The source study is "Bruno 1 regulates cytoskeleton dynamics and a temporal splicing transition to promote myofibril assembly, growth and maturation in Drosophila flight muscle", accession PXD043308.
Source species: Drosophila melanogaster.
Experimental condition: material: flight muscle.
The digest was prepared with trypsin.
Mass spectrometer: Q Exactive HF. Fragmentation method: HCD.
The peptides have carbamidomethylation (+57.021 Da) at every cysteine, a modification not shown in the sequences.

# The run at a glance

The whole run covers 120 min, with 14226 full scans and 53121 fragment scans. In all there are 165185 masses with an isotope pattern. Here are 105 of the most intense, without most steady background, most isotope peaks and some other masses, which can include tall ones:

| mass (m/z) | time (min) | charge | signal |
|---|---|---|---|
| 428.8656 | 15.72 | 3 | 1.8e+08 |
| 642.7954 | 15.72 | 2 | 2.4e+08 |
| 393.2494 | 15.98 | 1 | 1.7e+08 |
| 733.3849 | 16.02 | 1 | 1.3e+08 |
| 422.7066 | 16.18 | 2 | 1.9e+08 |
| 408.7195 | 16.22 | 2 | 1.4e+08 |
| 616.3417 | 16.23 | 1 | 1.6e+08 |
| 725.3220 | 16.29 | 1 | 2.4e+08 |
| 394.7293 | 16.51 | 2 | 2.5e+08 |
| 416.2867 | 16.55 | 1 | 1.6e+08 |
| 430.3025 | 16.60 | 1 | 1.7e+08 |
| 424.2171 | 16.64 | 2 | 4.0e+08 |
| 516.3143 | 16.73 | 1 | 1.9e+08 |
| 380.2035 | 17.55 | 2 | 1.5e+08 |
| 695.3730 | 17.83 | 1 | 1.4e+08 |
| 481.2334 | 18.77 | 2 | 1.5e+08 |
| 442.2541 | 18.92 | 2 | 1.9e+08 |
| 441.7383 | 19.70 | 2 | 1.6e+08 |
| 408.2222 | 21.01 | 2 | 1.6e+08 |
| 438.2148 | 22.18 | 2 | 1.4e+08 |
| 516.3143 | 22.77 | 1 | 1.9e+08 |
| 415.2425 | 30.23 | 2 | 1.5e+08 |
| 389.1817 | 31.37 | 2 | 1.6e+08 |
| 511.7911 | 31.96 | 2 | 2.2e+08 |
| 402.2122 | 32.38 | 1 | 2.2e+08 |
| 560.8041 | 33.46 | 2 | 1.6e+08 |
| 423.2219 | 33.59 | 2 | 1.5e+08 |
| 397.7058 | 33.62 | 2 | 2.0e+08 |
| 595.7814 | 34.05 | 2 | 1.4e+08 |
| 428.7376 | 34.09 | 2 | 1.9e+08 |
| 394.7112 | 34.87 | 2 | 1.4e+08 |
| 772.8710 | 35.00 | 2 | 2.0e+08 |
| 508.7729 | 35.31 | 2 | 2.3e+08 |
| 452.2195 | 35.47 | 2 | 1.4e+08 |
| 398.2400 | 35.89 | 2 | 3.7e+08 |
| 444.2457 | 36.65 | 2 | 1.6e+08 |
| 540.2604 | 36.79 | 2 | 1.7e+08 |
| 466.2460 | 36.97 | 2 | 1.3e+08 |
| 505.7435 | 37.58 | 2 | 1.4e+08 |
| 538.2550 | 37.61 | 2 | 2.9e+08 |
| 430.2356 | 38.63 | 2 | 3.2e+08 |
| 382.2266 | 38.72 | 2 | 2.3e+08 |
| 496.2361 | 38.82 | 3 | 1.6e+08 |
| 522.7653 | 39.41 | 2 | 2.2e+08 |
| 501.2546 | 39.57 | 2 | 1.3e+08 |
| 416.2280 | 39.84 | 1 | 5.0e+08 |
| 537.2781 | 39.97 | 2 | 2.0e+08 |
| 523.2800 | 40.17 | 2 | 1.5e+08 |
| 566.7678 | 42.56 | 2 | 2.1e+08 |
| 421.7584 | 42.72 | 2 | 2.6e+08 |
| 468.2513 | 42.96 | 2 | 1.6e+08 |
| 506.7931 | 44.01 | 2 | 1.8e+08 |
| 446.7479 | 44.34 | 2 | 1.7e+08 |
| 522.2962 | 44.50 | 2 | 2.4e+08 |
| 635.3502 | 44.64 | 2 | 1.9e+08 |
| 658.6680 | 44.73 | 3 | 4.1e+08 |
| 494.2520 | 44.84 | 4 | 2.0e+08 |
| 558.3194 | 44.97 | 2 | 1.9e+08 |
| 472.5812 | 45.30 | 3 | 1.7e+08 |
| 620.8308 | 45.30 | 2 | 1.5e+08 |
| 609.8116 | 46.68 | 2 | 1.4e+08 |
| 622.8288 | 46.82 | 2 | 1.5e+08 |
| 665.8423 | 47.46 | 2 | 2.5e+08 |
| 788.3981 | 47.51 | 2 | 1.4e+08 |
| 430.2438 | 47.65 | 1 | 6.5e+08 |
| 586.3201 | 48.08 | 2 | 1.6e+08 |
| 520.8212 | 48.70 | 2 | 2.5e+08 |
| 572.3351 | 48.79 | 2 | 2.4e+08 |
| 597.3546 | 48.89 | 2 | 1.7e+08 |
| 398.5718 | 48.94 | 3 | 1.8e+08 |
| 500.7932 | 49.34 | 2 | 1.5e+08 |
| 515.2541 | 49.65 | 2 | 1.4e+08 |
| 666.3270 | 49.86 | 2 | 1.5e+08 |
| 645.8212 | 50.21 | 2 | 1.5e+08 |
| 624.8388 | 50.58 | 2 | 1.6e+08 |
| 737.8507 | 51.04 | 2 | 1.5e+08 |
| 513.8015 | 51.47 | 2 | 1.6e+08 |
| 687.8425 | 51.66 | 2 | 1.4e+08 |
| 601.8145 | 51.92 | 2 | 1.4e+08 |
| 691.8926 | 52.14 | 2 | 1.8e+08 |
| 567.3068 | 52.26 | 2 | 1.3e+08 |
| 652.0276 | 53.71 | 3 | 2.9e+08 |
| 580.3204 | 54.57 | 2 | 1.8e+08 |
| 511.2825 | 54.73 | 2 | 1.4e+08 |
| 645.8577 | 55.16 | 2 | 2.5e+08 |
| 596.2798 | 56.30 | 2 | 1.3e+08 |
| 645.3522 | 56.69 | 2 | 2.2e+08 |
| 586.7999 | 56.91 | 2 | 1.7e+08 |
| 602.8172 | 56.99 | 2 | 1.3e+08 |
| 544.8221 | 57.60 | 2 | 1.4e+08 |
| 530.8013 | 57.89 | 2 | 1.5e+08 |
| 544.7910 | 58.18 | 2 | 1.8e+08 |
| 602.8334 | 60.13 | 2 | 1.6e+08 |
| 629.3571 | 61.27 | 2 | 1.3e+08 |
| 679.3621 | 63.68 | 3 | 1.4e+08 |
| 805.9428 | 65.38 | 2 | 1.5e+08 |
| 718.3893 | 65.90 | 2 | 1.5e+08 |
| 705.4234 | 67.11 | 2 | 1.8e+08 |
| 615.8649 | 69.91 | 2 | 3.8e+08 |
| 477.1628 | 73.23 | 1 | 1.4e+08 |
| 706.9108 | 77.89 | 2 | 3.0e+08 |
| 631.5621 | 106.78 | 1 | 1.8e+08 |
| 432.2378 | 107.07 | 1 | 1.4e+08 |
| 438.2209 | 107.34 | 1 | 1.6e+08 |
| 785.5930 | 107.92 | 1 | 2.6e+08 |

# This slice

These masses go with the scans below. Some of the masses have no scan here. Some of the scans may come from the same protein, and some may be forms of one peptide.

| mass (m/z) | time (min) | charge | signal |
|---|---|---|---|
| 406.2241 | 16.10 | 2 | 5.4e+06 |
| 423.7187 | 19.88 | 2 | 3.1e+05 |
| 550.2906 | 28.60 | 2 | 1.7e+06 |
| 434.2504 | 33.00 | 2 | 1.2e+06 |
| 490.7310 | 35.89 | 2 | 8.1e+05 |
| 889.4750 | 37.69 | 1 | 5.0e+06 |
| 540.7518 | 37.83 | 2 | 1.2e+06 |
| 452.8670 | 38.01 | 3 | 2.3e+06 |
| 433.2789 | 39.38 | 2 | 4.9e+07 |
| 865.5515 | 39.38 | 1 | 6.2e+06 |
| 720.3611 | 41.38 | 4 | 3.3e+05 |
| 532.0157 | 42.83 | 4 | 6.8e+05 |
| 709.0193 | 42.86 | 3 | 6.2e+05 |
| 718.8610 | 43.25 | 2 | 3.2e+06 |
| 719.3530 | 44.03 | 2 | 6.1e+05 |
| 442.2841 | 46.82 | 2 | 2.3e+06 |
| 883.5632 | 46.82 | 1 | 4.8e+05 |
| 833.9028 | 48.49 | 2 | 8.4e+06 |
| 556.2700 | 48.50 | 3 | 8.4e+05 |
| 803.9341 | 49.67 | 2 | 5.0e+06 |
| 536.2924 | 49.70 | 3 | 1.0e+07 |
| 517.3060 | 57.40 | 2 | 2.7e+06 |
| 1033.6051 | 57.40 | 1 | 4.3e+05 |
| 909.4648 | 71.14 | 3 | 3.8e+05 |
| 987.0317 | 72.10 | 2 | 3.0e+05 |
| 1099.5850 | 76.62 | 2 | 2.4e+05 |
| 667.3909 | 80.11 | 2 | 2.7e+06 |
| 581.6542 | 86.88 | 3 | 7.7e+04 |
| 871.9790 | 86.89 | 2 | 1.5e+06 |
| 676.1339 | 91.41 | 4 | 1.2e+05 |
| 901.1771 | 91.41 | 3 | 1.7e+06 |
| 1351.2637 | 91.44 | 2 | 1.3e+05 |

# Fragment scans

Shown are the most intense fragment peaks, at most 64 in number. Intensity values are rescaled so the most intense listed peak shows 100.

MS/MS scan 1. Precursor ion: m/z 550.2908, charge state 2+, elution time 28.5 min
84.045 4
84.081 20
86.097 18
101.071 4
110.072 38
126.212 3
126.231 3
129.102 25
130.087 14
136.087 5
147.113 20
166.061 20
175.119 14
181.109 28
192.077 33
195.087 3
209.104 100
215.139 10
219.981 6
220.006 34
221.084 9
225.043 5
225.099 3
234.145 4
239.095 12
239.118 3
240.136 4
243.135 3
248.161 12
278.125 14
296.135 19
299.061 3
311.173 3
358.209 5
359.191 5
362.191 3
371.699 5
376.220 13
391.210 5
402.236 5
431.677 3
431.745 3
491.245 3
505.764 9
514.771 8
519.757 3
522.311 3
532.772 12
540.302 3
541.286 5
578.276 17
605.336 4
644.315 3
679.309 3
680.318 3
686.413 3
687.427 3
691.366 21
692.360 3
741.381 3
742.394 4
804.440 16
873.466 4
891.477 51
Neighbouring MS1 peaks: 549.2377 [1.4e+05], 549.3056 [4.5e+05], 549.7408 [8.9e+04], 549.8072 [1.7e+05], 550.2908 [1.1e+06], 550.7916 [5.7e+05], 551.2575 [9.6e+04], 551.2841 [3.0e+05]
Top hit: AHSILSDQTK (confidence 99%)
Fragment assignments: 147.113 (y1); 248.161 (y2); 376.220 (y3); 491.245 (y4); 578.276 (y5); 691.366 (y6); 804.440 (y7); 891.477 (y8); 514.771 (y9^2); 209.104 (b2); 296.135 (b3); 522.311 (b5); 129.102 (y1-18); 130.087 (y1-17); 358.209 (y3-18); 359.191 (y3-17); 873.466 (y8-18); 505.764 (y9-18^2); 278.125 (b3-18); 391.210 (b4-18); 181.109 (a2); 541.286 (parent-18^2); 225.099 (int(HS)); 84.045 (immonium Q-17); 84.081 (immonium K-17); 86.097 (immonium L/I); 101.071 (immonium Q); 110.072 (immonium H)

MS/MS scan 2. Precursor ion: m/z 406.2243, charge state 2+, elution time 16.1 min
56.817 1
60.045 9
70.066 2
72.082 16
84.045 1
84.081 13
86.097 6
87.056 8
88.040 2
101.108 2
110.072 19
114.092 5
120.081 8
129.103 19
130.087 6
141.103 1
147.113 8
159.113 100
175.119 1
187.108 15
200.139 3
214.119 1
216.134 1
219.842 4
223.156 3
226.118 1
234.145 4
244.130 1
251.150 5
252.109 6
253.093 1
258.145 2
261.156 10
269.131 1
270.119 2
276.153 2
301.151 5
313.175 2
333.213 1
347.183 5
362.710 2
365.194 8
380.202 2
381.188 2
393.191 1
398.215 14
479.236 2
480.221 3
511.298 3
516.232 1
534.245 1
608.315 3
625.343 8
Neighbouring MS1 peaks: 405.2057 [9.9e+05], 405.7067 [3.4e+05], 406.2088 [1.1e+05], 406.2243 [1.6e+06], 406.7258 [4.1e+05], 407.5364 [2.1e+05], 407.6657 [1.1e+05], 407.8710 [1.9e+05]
Top hit: SVNIHNK (confidence 99%)
Fragment assignments: 147.113 (y1); 261.156 (y2); 398.215 (y3); 511.298 (y4); 625.343 (y5); 313.175 (y5^2); 362.710 (y6^2); 187.108 (b2); 301.151 (b3); 276.153 (b5^2); 129.103 (y1-18); 130.087 (y1-17); 244.130 (y2-17); 380.202 (y3-18); 381.188 (y3-17); 608.315 (y5-17); 60.045 (a1); 159.113 (a2); 214.119 (int(VN)); 223.156 (int(IH-28)); 251.150 (int(IH)); 252.109 (int(HN)); 365.194 (int(NIH)); 479.236 (int(NIHN)); 72.082 (immonium V); 84.081 (immonium K-17); 86.097 (immonium L/I); 87.056 (immonium N); 101.108 (immonium K); 110.072 (immonium H)

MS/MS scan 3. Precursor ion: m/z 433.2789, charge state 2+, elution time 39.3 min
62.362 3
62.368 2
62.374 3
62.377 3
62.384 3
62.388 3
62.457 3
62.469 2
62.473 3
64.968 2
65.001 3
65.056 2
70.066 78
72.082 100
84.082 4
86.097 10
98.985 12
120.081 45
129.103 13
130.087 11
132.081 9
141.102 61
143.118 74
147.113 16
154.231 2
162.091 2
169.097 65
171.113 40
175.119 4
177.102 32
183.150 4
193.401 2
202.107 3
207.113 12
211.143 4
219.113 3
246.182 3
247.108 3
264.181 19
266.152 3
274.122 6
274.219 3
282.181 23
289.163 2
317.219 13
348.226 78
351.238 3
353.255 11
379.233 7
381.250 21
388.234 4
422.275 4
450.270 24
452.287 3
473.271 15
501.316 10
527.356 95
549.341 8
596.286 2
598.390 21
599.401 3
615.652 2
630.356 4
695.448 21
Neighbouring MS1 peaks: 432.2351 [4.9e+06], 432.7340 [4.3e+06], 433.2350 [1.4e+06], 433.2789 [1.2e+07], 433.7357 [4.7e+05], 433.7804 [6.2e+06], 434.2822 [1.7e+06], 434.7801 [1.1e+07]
Top hit: VAPAPLAVK (confidence 99%)
Fragment assignments: 147.113 (y1); 246.182 (y2); 317.219 (y3); 527.356 (y5); 264.181 (y5^2); 598.390 (y6); 695.448 (y7); 348.226 (y7^2); 171.113 (b2); 549.341 (b6); 129.103 (y1-18); 130.087 (y1-17); 143.118 (a2); 141.102 (int(AP-28)); 169.097 (int(AP)); 183.150 (int(PL-28)); 211.143 (int(PL)); 266.152 (int(PAP)); 282.181 (int(APL)); 379.233 (int(PAPL)); 381.250 (int(PLAV)); 450.270 (int(PAPLA)); 70.066 (immonium P); 72.082 (immonium V); 84.082 (immonium K-17); 86.097 (immonium L/I)

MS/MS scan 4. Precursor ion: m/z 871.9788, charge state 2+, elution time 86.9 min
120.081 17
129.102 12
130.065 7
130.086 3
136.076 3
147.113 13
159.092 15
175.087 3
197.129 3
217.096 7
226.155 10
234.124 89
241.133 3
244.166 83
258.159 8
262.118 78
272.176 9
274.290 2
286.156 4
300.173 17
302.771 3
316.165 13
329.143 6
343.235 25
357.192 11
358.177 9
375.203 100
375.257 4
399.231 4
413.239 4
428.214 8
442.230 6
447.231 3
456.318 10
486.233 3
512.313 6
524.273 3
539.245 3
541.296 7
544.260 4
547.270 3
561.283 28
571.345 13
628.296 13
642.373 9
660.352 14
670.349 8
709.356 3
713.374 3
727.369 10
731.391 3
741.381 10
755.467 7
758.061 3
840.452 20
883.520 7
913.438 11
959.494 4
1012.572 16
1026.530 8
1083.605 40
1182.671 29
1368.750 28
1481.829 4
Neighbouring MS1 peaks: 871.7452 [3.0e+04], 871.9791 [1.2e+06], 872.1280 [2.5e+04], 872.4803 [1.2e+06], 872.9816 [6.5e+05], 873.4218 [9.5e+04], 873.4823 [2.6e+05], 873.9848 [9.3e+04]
Top hit: NFIWVAEQLADIVPK (confidence 99%)
Fragment assignments: 147.113 (y1); 244.166 (y2); 343.235 (y3); 456.318 (y4); 571.345 (y5); 755.467 (y7); 883.520 (y8); 1012.572 (y9); 1083.605 (y10); 1182.671 (y11); 1368.750 (y12); 1481.829 (y13); 262.118 (b2); 375.203 (b3); 561.283 (b4); 660.352 (b5); 731.391 (b6); 129.102 (y1-18); 130.086 (y1-17); 226.155 (y2-18); 357.192 (b3-18); 358.177 (b3-17); 544.260 (b4-17); 713.374 (b6-18); 234.124 (a2); 197.129 (int(VP)); 258.159 (int(WV-28)); 272.176 (int(IW-28)); 286.156 (int(WV)); 300.173 (int(IW)); 329.143 (int(AEQ)); 413.239 (int(LADI)); 428.214 (int(VAEQ)); 442.230 (int(AEQL)); 486.233 (int(WVAE)); 120.081 (immonium F); 159.092 (immonium W)

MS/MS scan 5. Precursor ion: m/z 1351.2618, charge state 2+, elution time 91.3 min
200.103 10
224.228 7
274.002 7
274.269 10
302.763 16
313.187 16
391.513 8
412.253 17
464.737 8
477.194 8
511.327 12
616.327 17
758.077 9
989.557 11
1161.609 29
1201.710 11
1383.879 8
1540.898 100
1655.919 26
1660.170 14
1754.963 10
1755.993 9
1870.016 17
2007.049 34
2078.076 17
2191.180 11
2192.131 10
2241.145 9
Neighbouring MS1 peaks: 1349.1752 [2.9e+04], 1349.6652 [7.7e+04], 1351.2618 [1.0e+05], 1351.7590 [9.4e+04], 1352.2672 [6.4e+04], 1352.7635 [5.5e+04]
Top hit: AQLVVIAHDVDPLELVLFLPALCR (confidence 99%)
Fragment assignments: 616.327 (y5); 989.557 (y8); 1201.710 (y10); 1540.898 (y13); 1655.919 (y14); 1754.963 (y15); 1870.016 (y16); 2007.049 (y17); 2078.076 (y18); 2191.180 (y19); 200.103 (b2); 313.187 (b3); 412.253 (b4); 511.327 (b5); 1161.609 (b11)

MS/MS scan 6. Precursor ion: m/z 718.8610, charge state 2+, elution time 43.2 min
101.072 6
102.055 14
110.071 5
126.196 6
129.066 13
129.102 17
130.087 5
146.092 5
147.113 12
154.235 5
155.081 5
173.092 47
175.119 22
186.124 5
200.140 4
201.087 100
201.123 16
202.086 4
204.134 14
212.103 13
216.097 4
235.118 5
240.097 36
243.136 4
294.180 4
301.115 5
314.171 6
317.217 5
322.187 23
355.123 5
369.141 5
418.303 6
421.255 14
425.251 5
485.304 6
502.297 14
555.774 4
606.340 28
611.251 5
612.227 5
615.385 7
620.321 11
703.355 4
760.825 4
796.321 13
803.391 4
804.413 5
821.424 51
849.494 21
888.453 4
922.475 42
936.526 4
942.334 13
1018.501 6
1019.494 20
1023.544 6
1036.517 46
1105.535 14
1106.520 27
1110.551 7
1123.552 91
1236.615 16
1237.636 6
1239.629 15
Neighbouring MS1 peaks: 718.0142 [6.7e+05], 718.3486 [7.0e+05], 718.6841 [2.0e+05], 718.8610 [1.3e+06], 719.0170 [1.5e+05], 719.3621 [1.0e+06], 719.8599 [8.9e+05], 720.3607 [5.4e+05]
Top hit: AEISNTTNGQVFR (confidence 99%)
Fragment assignments: 175.119 (y1); 322.187 (y2); 421.255 (y3); 606.340 (y5); 821.424 (y7); 922.475 (y8); 1036.517 (y9); 1123.552 (y10); 201.087 (b2); 314.171 (b3); 703.355 (y6-17); 1018.501 (y9-18); 1019.494 (y9-17); 1105.535 (y10-18); 1106.520 (y10-17); 173.092 (a2); 201.123 (int(IS)); 216.097 (int(NT)); 243.136 (int(EI)); 101.072 (immonium Q); 102.055 (immonium E)

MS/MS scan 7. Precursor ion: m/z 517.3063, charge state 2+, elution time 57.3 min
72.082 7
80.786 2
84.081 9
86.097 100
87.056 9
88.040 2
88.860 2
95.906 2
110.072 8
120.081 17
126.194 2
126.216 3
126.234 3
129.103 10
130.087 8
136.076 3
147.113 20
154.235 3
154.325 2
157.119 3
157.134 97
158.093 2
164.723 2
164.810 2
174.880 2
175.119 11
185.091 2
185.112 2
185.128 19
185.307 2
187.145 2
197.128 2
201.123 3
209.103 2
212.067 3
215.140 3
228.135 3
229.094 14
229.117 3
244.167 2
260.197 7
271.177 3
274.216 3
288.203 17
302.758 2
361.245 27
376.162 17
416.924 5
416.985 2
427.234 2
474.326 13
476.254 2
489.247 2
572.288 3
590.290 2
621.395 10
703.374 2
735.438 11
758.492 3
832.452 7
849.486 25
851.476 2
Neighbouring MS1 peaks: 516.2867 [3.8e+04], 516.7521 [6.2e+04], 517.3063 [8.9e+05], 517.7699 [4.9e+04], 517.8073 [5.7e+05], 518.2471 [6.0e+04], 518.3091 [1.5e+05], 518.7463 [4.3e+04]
Top hit: ALNNFITLK (confidence 99%)
Fragment assignments: 147.113 (y1); 260.197 (y2); 361.245 (y3); 474.326 (y4); 621.395 (y5); 735.438 (y6); 849.486 (y7); 185.128 (b2); 129.103 (y1-18); 130.087 (y1-17); 832.452 (y7-17); 157.134 (a2); 271.177 (a3); 187.145 (int(IT-28)); 197.128 (int(IT-18)); 215.140 (int(IT)); 228.135 (int(LN)); 229.094 (int(NN)); 376.162 (int(NNF)); 476.254 (int(NFIT)); 489.247 (int(LNNF)); 84.081 (immonium K-17); 86.097 (immonium L/I); 87.056 (immonium N); 120.081 (immonium F)

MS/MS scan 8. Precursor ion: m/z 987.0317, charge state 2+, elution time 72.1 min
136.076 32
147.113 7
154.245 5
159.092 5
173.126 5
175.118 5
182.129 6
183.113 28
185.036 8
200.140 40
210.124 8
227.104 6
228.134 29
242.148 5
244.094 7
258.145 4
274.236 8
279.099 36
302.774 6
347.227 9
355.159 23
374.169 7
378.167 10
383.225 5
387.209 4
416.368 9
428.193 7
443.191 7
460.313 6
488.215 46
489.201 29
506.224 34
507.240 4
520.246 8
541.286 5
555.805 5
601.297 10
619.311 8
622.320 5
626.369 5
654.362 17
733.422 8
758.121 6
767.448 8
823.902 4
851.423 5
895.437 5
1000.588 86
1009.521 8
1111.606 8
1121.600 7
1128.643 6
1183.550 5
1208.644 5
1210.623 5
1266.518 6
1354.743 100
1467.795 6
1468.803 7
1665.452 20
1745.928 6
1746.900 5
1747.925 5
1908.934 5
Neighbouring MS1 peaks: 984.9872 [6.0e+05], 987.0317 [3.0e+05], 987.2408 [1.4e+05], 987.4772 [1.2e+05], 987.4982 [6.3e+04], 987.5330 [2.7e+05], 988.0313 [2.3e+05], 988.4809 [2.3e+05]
Top hit: QVYDLPEQPGLCLLLSK (confidence 90%)
Fragment assignments: 147.113 (y1); 347.227 (y3); 460.313 (y4); 733.422 (y6); 1000.588 (y9); 1128.643 (y10); 1354.743 (y12); 1467.795 (y13); 1745.928 (y15); 228.134 (b2); 506.224 (b4); 619.311 (b5); 1111.606 (y10-17); 210.124 (b2-18); 374.169 (b3-17); 488.215 (b4-18); 489.201 (b4-17); 601.297 (b5-18); 200.140 (a2); 227.104 (int(PE)); 279.099 (int(YD)); 355.159 (int(PEQ)); 378.167 (int(VYD)); 428.193 (int(PGLC)); 622.320 (int(PEQPGL)); 654.362 (int(PGLCLL)); 136.076 (immonium Y); 1468.803 (y13 13C)

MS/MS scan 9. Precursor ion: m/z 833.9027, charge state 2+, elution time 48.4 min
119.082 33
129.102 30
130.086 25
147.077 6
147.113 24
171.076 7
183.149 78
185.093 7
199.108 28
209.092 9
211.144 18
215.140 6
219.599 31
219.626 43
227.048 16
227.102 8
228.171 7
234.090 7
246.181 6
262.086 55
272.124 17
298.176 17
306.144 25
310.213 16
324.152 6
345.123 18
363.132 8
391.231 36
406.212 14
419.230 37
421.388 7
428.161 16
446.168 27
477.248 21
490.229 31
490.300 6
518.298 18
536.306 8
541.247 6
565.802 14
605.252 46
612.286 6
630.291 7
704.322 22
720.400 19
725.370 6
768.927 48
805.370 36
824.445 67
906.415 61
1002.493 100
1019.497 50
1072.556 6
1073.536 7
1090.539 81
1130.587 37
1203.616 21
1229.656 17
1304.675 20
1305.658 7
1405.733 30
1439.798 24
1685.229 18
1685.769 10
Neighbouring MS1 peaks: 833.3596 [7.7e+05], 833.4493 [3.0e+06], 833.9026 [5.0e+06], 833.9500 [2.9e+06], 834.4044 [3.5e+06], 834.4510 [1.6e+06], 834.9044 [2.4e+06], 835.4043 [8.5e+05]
Top hit: TCTTLALTTVDNNDK (confidence 99%)
Fragment assignments: 147.113 (y1); 490.229 (y4); 605.252 (y5); 704.322 (y6); 805.370 (y7); 906.415 (y8); 1019.497 (y9); 1090.539 (y10); 1203.616 (y11); 1304.675 (y12); 1405.733 (y13); 262.086 (b2); 363.132 (b3); 129.102 (y1-18); 130.086 (y1-17); 345.123 (b3-18); 446.168 (b4-18); 630.291 (b6-18); 234.090 (a2); 215.140 (int(TL))
Apparently also in the isolation window: EPPIVKPEEAVACVK, 2+, precursor 833.45. Ions: 227.102 (b2); 246.181 (y2); 406.212 (y3); 477.248 (y4); 536.306 (b5); 1002.493 (y9); 1130.587 (y10); 1229.656 (y11); 1439.798 (y13)

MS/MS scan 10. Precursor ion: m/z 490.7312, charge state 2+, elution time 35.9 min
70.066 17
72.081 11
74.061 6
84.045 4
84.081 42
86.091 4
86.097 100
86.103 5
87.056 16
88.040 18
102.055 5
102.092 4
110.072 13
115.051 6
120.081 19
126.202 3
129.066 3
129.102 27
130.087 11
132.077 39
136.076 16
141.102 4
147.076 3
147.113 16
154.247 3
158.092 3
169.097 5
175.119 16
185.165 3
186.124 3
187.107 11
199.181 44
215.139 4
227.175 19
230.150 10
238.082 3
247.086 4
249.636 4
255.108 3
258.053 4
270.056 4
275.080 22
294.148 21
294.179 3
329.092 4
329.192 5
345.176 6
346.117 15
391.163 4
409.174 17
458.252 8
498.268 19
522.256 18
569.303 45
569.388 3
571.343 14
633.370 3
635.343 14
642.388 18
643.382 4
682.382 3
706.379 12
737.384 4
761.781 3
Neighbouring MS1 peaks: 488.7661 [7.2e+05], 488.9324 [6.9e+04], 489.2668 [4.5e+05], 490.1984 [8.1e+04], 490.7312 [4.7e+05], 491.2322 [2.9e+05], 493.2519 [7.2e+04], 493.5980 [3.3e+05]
Top hit: NCALIDM[Oxidation]K (confidence 99%)
Fragment assignments: 147.113 (y1); 294.148 (y2); 409.174 (y3); 522.256 (y4); 635.343 (y5); 706.379 (y6); 275.080 (b2); 346.117 (b3); 129.102 (y1-18); 130.087 (y1-17); 230.150 (y2-64); 391.163 (y3-18); 571.343 (y5-64); 345.176 (y6-17^2); 258.053 (b2-17); 329.092 (b3-17); 87.056 (a1); 247.086 (a2); 84.081 (immonium K-17); 86.097 (immonium L/I); 88.040 (immonium D)

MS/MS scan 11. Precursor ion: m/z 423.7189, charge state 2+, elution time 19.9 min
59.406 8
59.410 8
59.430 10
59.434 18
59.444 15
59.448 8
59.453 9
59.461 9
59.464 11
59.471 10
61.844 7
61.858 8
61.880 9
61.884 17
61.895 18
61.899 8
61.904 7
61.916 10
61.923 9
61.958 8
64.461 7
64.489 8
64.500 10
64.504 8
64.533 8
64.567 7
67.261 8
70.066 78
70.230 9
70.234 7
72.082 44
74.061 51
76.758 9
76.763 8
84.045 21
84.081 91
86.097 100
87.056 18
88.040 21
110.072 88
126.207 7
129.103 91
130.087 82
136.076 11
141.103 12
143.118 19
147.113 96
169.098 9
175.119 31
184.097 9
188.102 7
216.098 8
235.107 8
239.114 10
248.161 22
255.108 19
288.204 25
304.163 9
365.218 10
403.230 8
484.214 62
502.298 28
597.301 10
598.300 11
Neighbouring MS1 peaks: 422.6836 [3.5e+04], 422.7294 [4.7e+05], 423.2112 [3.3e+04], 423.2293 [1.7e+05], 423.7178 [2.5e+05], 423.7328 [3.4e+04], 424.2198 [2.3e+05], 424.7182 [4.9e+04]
Top hit: NTEVVER (confidence 90%)
Fragment assignments: 175.119 (y1); 304.163 (y2); 403.230 (y3); 502.298 (y4); 216.098 (b2); 87.056 (a1); 188.102 (a2); 72.082 (immonium V); 74.061 (immonium T); 84.045 (immonium E-18)

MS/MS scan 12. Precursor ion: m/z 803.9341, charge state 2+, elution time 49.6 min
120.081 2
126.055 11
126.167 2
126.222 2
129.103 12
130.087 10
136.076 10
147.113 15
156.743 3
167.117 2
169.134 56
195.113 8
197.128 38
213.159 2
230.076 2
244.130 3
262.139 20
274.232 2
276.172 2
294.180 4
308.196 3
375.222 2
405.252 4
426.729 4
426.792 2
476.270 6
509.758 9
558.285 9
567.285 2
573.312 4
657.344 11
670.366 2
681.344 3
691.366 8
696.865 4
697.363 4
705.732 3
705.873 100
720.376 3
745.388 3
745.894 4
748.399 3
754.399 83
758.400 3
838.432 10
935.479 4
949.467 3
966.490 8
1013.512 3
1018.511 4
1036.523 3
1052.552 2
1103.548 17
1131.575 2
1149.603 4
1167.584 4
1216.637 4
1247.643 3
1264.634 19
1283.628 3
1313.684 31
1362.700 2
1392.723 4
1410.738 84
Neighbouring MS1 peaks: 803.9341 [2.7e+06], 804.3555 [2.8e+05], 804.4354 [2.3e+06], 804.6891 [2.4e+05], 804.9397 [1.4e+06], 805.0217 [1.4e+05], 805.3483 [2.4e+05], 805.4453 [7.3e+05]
Top hit: VPPPIHQFSQTLDK (confidence 99%)
Fragment assignments: 147.113 (y1); 262.139 (y2); 375.222 (y3); 476.270 (y4); 691.366 (y6); 838.432 (y7); 966.490 (y8); 1103.548 (y9); 1216.637 (y10); 1313.684 (y11); 657.344 (y11^2); 1410.738 (y12); 705.873 (y12^2); 754.399 (y13^2); 197.128 (b2); 294.180 (b3); 129.103 (y1-18); 130.087 (y1-17); 244.130 (y2-18); 949.467 (y8-17); 1392.723 (y12-18); 696.865 (y12-18^2); 697.363 (y12-17^2); 745.388 (y13-18^2); 745.894 (y13-17^2); 276.172 (b3-18); 169.134 (a2); 167.117 (int(PP-28)); 195.113 (int(PP)); 308.196 (int(PPI)); 405.252 (int(PPPI)); 573.312 (int(PPIHQ)); 670.366 (int(PPPIHQ)); 120.081 (immonium F)

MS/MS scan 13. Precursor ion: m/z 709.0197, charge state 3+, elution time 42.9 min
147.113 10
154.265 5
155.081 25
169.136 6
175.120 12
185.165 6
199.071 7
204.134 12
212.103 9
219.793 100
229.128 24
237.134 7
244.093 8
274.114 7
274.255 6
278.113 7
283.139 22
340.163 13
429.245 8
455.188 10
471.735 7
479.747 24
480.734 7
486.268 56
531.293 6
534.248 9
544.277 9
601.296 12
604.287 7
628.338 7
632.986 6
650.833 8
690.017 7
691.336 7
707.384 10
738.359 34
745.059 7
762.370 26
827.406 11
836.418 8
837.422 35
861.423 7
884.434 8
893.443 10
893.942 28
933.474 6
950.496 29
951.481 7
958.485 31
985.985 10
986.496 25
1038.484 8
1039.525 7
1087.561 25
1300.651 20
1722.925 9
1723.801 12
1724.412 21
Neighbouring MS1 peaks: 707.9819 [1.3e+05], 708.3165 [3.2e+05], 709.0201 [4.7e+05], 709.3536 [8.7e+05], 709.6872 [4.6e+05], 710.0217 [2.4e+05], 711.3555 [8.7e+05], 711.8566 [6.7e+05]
Top hit: GPGQDQEINVHIVHDGPQGK (confidence 99%)
Fragment assignments: 147.113 (y1); 204.134 (y2); 429.245 (y4); 486.268 (y5); 601.296 (y6); 738.359 (y7); 837.422 (y8); 950.496 (y9); 1087.561 (y10); 544.277 (y10^2); 650.833 (y12^2); 707.384 (y13^2); 893.443 (y16^2); 985.985 (y18^2); 155.081 (b2); 212.103 (b3); 340.163 (b4); 455.188 (b5); 1038.484 (b10); 933.474 (y9-17); 884.434 (y16-18^2); 237.134 (int(VH)); 244.093 (int(QD)); 283.139 (int(PGQ))

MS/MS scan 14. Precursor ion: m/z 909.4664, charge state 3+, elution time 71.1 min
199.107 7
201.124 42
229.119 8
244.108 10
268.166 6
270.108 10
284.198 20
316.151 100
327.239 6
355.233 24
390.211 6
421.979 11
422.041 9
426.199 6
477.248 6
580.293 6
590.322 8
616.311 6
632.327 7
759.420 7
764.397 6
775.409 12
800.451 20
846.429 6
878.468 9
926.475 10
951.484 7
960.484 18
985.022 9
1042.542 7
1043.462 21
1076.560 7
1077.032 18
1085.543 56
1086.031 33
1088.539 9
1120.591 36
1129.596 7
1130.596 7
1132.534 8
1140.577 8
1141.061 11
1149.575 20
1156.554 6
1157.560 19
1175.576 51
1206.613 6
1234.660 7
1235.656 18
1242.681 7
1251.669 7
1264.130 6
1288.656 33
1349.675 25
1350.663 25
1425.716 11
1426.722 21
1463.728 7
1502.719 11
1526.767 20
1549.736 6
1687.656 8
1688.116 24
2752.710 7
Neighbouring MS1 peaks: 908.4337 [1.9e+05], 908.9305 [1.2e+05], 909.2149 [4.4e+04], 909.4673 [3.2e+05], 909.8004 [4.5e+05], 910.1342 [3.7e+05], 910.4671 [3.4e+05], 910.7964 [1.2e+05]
Top hit: SLDLQSDVQTLTHISQNAGQSLGSAR (confidence 99%)
Fragment assignments: 390.211 (y4); 590.322 (y6); 775.409 (y8); 846.429 (y9); 960.484 (y10); 1088.539 (y11); 1175.576 (y12); 1288.656 (y13); 1425.716 (y14); 1526.767 (y15); 1085.543 (y21^2); 1149.575 (y22^2); 201.124 (b2); 316.151 (b3); 1157.560 (y12-18); 926.475 (y18-17^2); 1077.032 (y21-17^2); 1140.577 (y22-18^2); 1141.061 (y22-17^2); 229.119 (int(LD))

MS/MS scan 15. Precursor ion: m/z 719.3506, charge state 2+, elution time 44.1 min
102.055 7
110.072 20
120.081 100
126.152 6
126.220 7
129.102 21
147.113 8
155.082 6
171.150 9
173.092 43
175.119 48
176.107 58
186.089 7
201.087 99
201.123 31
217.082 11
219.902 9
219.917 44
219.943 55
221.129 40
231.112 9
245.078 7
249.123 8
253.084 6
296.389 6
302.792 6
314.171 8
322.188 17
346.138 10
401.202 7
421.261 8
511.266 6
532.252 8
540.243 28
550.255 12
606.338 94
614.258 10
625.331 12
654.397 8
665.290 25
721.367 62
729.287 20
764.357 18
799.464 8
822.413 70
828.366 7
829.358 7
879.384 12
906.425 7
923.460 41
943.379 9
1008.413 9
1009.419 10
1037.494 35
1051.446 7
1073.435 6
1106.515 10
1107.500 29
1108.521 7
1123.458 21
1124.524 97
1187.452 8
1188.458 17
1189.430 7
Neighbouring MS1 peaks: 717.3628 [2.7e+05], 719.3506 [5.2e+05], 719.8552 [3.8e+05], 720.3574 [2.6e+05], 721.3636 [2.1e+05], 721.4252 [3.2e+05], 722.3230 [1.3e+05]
Against scan 6, this peptide measures about 0.98 Da heavier. The peaks in common include that scan's b2, b3, y1, y2, y3 and y5. Shifted by that mass: scan 6's y7 to 822.413, y8 to 923.460, y9 to 1037.494, y10 to 1124.524.
Top hit: AEISNTTN[Deamidated]GQVFR (confidence 99%)
Fragment assignments: 175.119 (y1); 322.188 (y2); 421.261 (y3); 606.338 (y5); 721.367 (y6); 822.413 (y7); 923.460 (y8); 1037.494 (y9); 1124.524 (y10); 201.087 (b2); 314.171 (b3); 401.202 (b4); 906.425 (y8-17); 1106.515 (y10-18); 1107.500 (y10-17); 173.092 (a2); 186.089 (int(GQ)); 201.123 (int(IS)); 217.082 (int(TN[Deamidated])); 102.055 (immonium E); 120.081 (immonium F)

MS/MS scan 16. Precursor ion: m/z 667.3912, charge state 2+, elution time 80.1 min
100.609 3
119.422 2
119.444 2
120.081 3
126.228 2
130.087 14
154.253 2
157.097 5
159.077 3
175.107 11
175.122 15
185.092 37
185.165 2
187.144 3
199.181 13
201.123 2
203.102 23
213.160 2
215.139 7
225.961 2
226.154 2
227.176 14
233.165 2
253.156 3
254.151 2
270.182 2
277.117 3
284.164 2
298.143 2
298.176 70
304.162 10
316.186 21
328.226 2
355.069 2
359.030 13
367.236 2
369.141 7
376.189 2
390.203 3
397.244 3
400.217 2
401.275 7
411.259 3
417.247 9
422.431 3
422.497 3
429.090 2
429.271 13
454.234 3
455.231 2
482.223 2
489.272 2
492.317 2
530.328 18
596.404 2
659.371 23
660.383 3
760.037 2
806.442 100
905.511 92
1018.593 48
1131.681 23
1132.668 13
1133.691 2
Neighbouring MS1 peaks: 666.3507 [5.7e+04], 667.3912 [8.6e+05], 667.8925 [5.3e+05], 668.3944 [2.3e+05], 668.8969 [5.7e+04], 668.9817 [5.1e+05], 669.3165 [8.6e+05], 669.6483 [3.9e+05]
Top hit: TTLLVFEILER (confidence 99%)
Fragment assignments: 175.122 (y1); 304.162 (y2); 417.247 (y3); 530.328 (y4); 659.371 (y5); 806.442 (y6); 905.511 (y7); 1018.593 (y8); 1131.681 (y9); 203.102 (b2); 316.186 (b3); 429.271 (b4); 400.217 (y3-17); 185.092 (b2-18); 298.176 (b3-18); 411.259 (b4-18); 175.107 (a2); 401.275 (a4); 185.165 (int(LV-28)); 187.144 (int(TL-28)); 199.181 (int(LL-28)); 213.160 (int(LV)); 215.139 (int(TL)); 227.176 (int(LL)); 277.117 (int(FE)); 328.226 (int(TLL)); 376.189 (int(VFE)); 390.203 (int(FEI)); 489.272 (int(LVFE)); 120.081 (immonium F)

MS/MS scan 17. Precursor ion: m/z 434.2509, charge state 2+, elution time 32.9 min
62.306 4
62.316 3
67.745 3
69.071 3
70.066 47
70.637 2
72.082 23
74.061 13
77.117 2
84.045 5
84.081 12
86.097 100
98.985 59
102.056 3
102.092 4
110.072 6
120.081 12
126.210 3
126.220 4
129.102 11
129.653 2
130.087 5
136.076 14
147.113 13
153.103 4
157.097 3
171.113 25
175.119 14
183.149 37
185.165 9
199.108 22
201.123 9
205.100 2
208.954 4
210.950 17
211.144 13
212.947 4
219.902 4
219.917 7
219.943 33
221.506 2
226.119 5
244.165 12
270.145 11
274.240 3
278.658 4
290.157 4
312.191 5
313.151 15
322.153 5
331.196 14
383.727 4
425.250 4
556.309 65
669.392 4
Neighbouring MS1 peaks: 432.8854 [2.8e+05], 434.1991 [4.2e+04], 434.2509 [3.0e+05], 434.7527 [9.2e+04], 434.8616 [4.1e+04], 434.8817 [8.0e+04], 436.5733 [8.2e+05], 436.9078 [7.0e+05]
Top hit: TPIPQSPK (confidence 99%)
Fragment assignments: 147.113 (y1); 244.165 (y2); 331.196 (y3); 556.309 (y5); 278.658 (y5^2); 669.392 (y6); 383.727 (y7^2); 199.108 (b2); 312.191 (b3); 129.102 (y1-18); 130.087 (y1-17); 270.145 (y5-17^2); 74.061 (a1); 171.113 (a2); 183.149 (int(PI-28)); 211.144 (int(PI)); 226.119 (int(PQ)); 313.151 (int(PQS)); 70.066 (immonium P); 84.045 (immonium Q-17); 84.081 (immonium K-17); 86.097 (immonium L/I)

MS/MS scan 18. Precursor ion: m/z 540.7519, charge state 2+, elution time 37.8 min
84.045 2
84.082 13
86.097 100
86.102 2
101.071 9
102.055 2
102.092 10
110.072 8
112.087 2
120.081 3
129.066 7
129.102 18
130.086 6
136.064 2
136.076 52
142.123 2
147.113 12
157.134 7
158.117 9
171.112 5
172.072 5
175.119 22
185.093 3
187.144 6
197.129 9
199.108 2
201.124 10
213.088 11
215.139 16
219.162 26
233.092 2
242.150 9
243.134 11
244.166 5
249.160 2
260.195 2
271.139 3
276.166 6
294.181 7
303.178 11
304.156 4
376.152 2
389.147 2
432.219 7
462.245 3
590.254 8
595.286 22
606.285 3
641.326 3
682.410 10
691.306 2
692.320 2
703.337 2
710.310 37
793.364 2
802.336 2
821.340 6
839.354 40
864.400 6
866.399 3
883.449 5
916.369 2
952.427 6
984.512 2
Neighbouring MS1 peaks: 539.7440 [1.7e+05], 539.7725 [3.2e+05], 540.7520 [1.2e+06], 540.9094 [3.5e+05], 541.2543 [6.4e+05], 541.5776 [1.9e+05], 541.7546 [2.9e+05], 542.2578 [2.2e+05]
Top hit: QLESMESEK (confidence 90%)
Fragment assignments: 147.113 (y1); 710.310 (y6); 839.354 (y7); 952.427 (y8); 242.150 (b2); 129.102 (y1-18); 130.086 (y1-17); 821.340 (y7-18); 916.369 (b8-18); 101.071 (a1); 84.045 (immonium E-18); 84.082 (immonium K-17); 86.097 (immonium L/I); 102.055 (immonium E)

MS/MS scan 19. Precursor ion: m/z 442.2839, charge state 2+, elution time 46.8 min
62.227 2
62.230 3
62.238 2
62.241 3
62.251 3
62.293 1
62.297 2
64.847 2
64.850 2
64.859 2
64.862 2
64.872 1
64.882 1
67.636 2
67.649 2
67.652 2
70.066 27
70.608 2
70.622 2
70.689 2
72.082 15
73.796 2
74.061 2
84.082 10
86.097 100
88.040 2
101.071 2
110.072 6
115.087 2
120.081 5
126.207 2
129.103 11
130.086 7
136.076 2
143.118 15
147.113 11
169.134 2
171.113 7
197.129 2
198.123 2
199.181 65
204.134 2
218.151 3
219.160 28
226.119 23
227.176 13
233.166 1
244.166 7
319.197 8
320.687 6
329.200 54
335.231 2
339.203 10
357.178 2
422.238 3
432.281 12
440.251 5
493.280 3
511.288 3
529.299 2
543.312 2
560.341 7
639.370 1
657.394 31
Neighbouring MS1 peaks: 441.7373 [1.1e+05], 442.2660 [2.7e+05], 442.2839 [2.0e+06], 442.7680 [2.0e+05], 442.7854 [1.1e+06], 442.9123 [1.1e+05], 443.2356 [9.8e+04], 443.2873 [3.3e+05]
Top hit: LLPQLTAK (confidence 99%)
Fragment assignments: 147.113 (y1); 218.151 (y2); 319.197 (y3); 432.281 (y4); 560.341 (y5); 657.394 (y6); 329.200 (y6^2); 227.176 (b2); 129.103 (y1-18); 130.086 (y1-17); 543.312 (y5-17); 320.687 (y6-17^2); 199.181 (a2); 198.123 (int(PQ-28)); 226.119 (int(PQ)); 339.203 (int(LPQ)); 440.251 (int(PQLT)); 511.288 (int(PQLTA)); 70.066 (immonium P); 74.061 (immonium T); 84.082 (immonium K-17); 86.097 (immonium L/I); 101.071 (immonium Q)

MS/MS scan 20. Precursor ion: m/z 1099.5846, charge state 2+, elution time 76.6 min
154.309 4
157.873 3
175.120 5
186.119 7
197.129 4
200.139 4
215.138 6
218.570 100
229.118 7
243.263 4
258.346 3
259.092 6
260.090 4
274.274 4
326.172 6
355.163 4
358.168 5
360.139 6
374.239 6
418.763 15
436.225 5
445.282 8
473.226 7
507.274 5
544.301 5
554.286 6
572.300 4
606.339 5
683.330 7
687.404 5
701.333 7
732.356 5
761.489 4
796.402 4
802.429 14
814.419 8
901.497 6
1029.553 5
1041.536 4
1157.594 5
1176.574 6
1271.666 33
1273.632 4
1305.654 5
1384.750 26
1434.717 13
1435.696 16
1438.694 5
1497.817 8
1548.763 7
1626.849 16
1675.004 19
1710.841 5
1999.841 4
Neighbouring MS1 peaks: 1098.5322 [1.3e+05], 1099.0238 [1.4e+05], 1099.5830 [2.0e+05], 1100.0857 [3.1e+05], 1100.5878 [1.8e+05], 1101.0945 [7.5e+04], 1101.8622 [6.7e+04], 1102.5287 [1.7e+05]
Top hit: LTEEVELLNQQVDELANLK (confidence 99%)
Fragment assignments: 374.239 (y3); 445.282 (y4); 687.404 (y6); 802.429 (y7); 901.497 (y8); 1029.553 (y9); 1157.594 (y10); 1271.666 (y11); 1384.750 (y12); 1497.817 (y13); 1626.849 (y14); 215.138 (b2); 473.226 (b4); 572.300 (b5); 701.333 (b6); 814.419 (b7); 1041.536 (b9); 197.129 (b2-18); 326.172 (b3-18); 554.286 (b5-18); 683.330 (b6-18); 796.402 (b7-18); 229.118 (int(EV)); 259.092 (int(EE)); 360.139 (int(TEE))

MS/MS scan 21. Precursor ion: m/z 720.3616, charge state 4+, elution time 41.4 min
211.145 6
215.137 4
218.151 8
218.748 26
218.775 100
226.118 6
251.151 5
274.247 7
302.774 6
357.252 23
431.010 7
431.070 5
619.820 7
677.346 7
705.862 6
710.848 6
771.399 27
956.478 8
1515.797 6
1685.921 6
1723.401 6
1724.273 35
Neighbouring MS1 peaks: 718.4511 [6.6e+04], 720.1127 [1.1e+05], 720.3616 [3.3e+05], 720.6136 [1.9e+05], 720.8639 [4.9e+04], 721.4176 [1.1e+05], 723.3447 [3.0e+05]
Top hit: GPGQDQEINVHIVHDGPQGKPQQAEAK as its M+1 isotope (confidence 50%)
Fragment assignments: 218.151 (y2); 771.399 (y7); 619.820 (y12^2); 677.346 (y13^2)

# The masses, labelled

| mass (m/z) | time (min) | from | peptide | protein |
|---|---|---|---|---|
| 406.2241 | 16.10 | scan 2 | SVNIHNK | MIP25881p (A1Z9H0) |
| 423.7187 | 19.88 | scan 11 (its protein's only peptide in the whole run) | NTEVVER | Btk (rests on one peptide) |
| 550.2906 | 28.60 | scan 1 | AHSILSDQTK | Csp-RC |
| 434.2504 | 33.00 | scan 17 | TPIPQSPK | MIP25881p (A1Z9H0) |
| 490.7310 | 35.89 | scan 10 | NCALIDM[Oxidation]K | Paics |
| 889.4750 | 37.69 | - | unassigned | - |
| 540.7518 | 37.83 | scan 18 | QLESMESEK | BicD |
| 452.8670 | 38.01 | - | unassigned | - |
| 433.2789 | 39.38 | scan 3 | VAPAPLAVK | RpL7A |
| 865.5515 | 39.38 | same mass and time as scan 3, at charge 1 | VAPAPLAVK | RpL7A |
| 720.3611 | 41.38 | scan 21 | GPGQDQEINVHIVHDGPQGKPQQAEAK as its M+1 isotope (uncertain) | MIP25881p (A1Z9H0), if the peptide is right |
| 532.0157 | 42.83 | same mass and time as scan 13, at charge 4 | GPGQDQEINVHIVHDGPQGK | MIP25881p (A1Z9H0) |
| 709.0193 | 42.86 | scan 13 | GPGQDQEINVHIVHDGPQGK | MIP25881p (A1Z9H0) |
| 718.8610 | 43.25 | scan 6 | AEISNTTNGQVFR | Paics |
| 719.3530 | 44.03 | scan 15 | AEISNTTN[Deamidated]GQVFR | Paics |
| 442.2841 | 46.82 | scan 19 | LLPQLTAK | MIP25881p (A1Z9H0) |
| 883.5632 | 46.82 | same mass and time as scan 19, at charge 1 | LLPQLTAK | MIP25881p (A1Z9H0) |
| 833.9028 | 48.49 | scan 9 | TCTTLALTTVDNNDK | RpL7A |
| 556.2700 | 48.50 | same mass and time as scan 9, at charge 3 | TCTTLALTTVDNNDK | RpL7A |
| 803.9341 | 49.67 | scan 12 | VPPPIHQFSQTLDK | RpL7A |
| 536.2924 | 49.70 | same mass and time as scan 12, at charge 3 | VPPPIHQFSQTLDK | RpL7A |
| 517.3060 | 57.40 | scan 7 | ALNNFITLK | Paics |
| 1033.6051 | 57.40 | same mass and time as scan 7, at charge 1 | ALNNFITLK | Paics |
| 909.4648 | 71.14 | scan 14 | SLDLQSDVQTLTHISQNAGQSLGSAR | BicD |
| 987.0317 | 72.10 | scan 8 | QVYDLPEQPGLCLLLSK | Paics |
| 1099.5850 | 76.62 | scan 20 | LTEEVELLNQQVDELANLK | BicD |
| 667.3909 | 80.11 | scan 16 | TTLLVFEILER | Paics |
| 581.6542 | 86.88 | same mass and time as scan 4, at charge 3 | NFIWVAEQLADIVPK | Paics |
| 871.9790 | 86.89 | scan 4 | NFIWVAEQLADIVPK | Paics |
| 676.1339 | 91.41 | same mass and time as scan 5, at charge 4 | AQLVVIAHDVDPLELVLFLPALCR | RpL7A |
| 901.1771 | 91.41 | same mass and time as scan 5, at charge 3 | AQLVVIAHDVDPLELVLFLPALCR | RpL7A |
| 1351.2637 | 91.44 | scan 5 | AQLVVIAHDVDPLELVLFLPALCR | RpL7A |

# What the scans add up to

- Scans 2, 13, 17 and 19: 4 peptides of MIP25881p (Dmel\CG6280, A1Z9H0). These scans cover residues 379-398, 627-633 and 923-938 of its 1093 residues. Scan 21 may belong here too.
- Scans 3, 5, 9 and 12: 4 peptides of Large ribosomal subunit protein eL8 (RpL7A, P46223). These scans cover residues 17-25, 81-94, 157-180 and 203-217 of its 271 residues.
- Scans 4, 6, 7, 8, 10, 15 and 16: 6 peptides of Bifunctional phosphoribosylaminoimidazole carboxylase/phosphoribosylaminoimidazole succinocarboxamide synthetase (Paics, Q9I7S8). These scans cover residues 25-41, 59-71, 173-183, 189-196, 252-266 and 409-417 of its 429 residues.
- Scans 14, 18 and 20: 3 peptides of Protein bicaudal D (BicD, P16568). These scans cover residues 211-229, 333-341 and 465-490 of its 782 residues.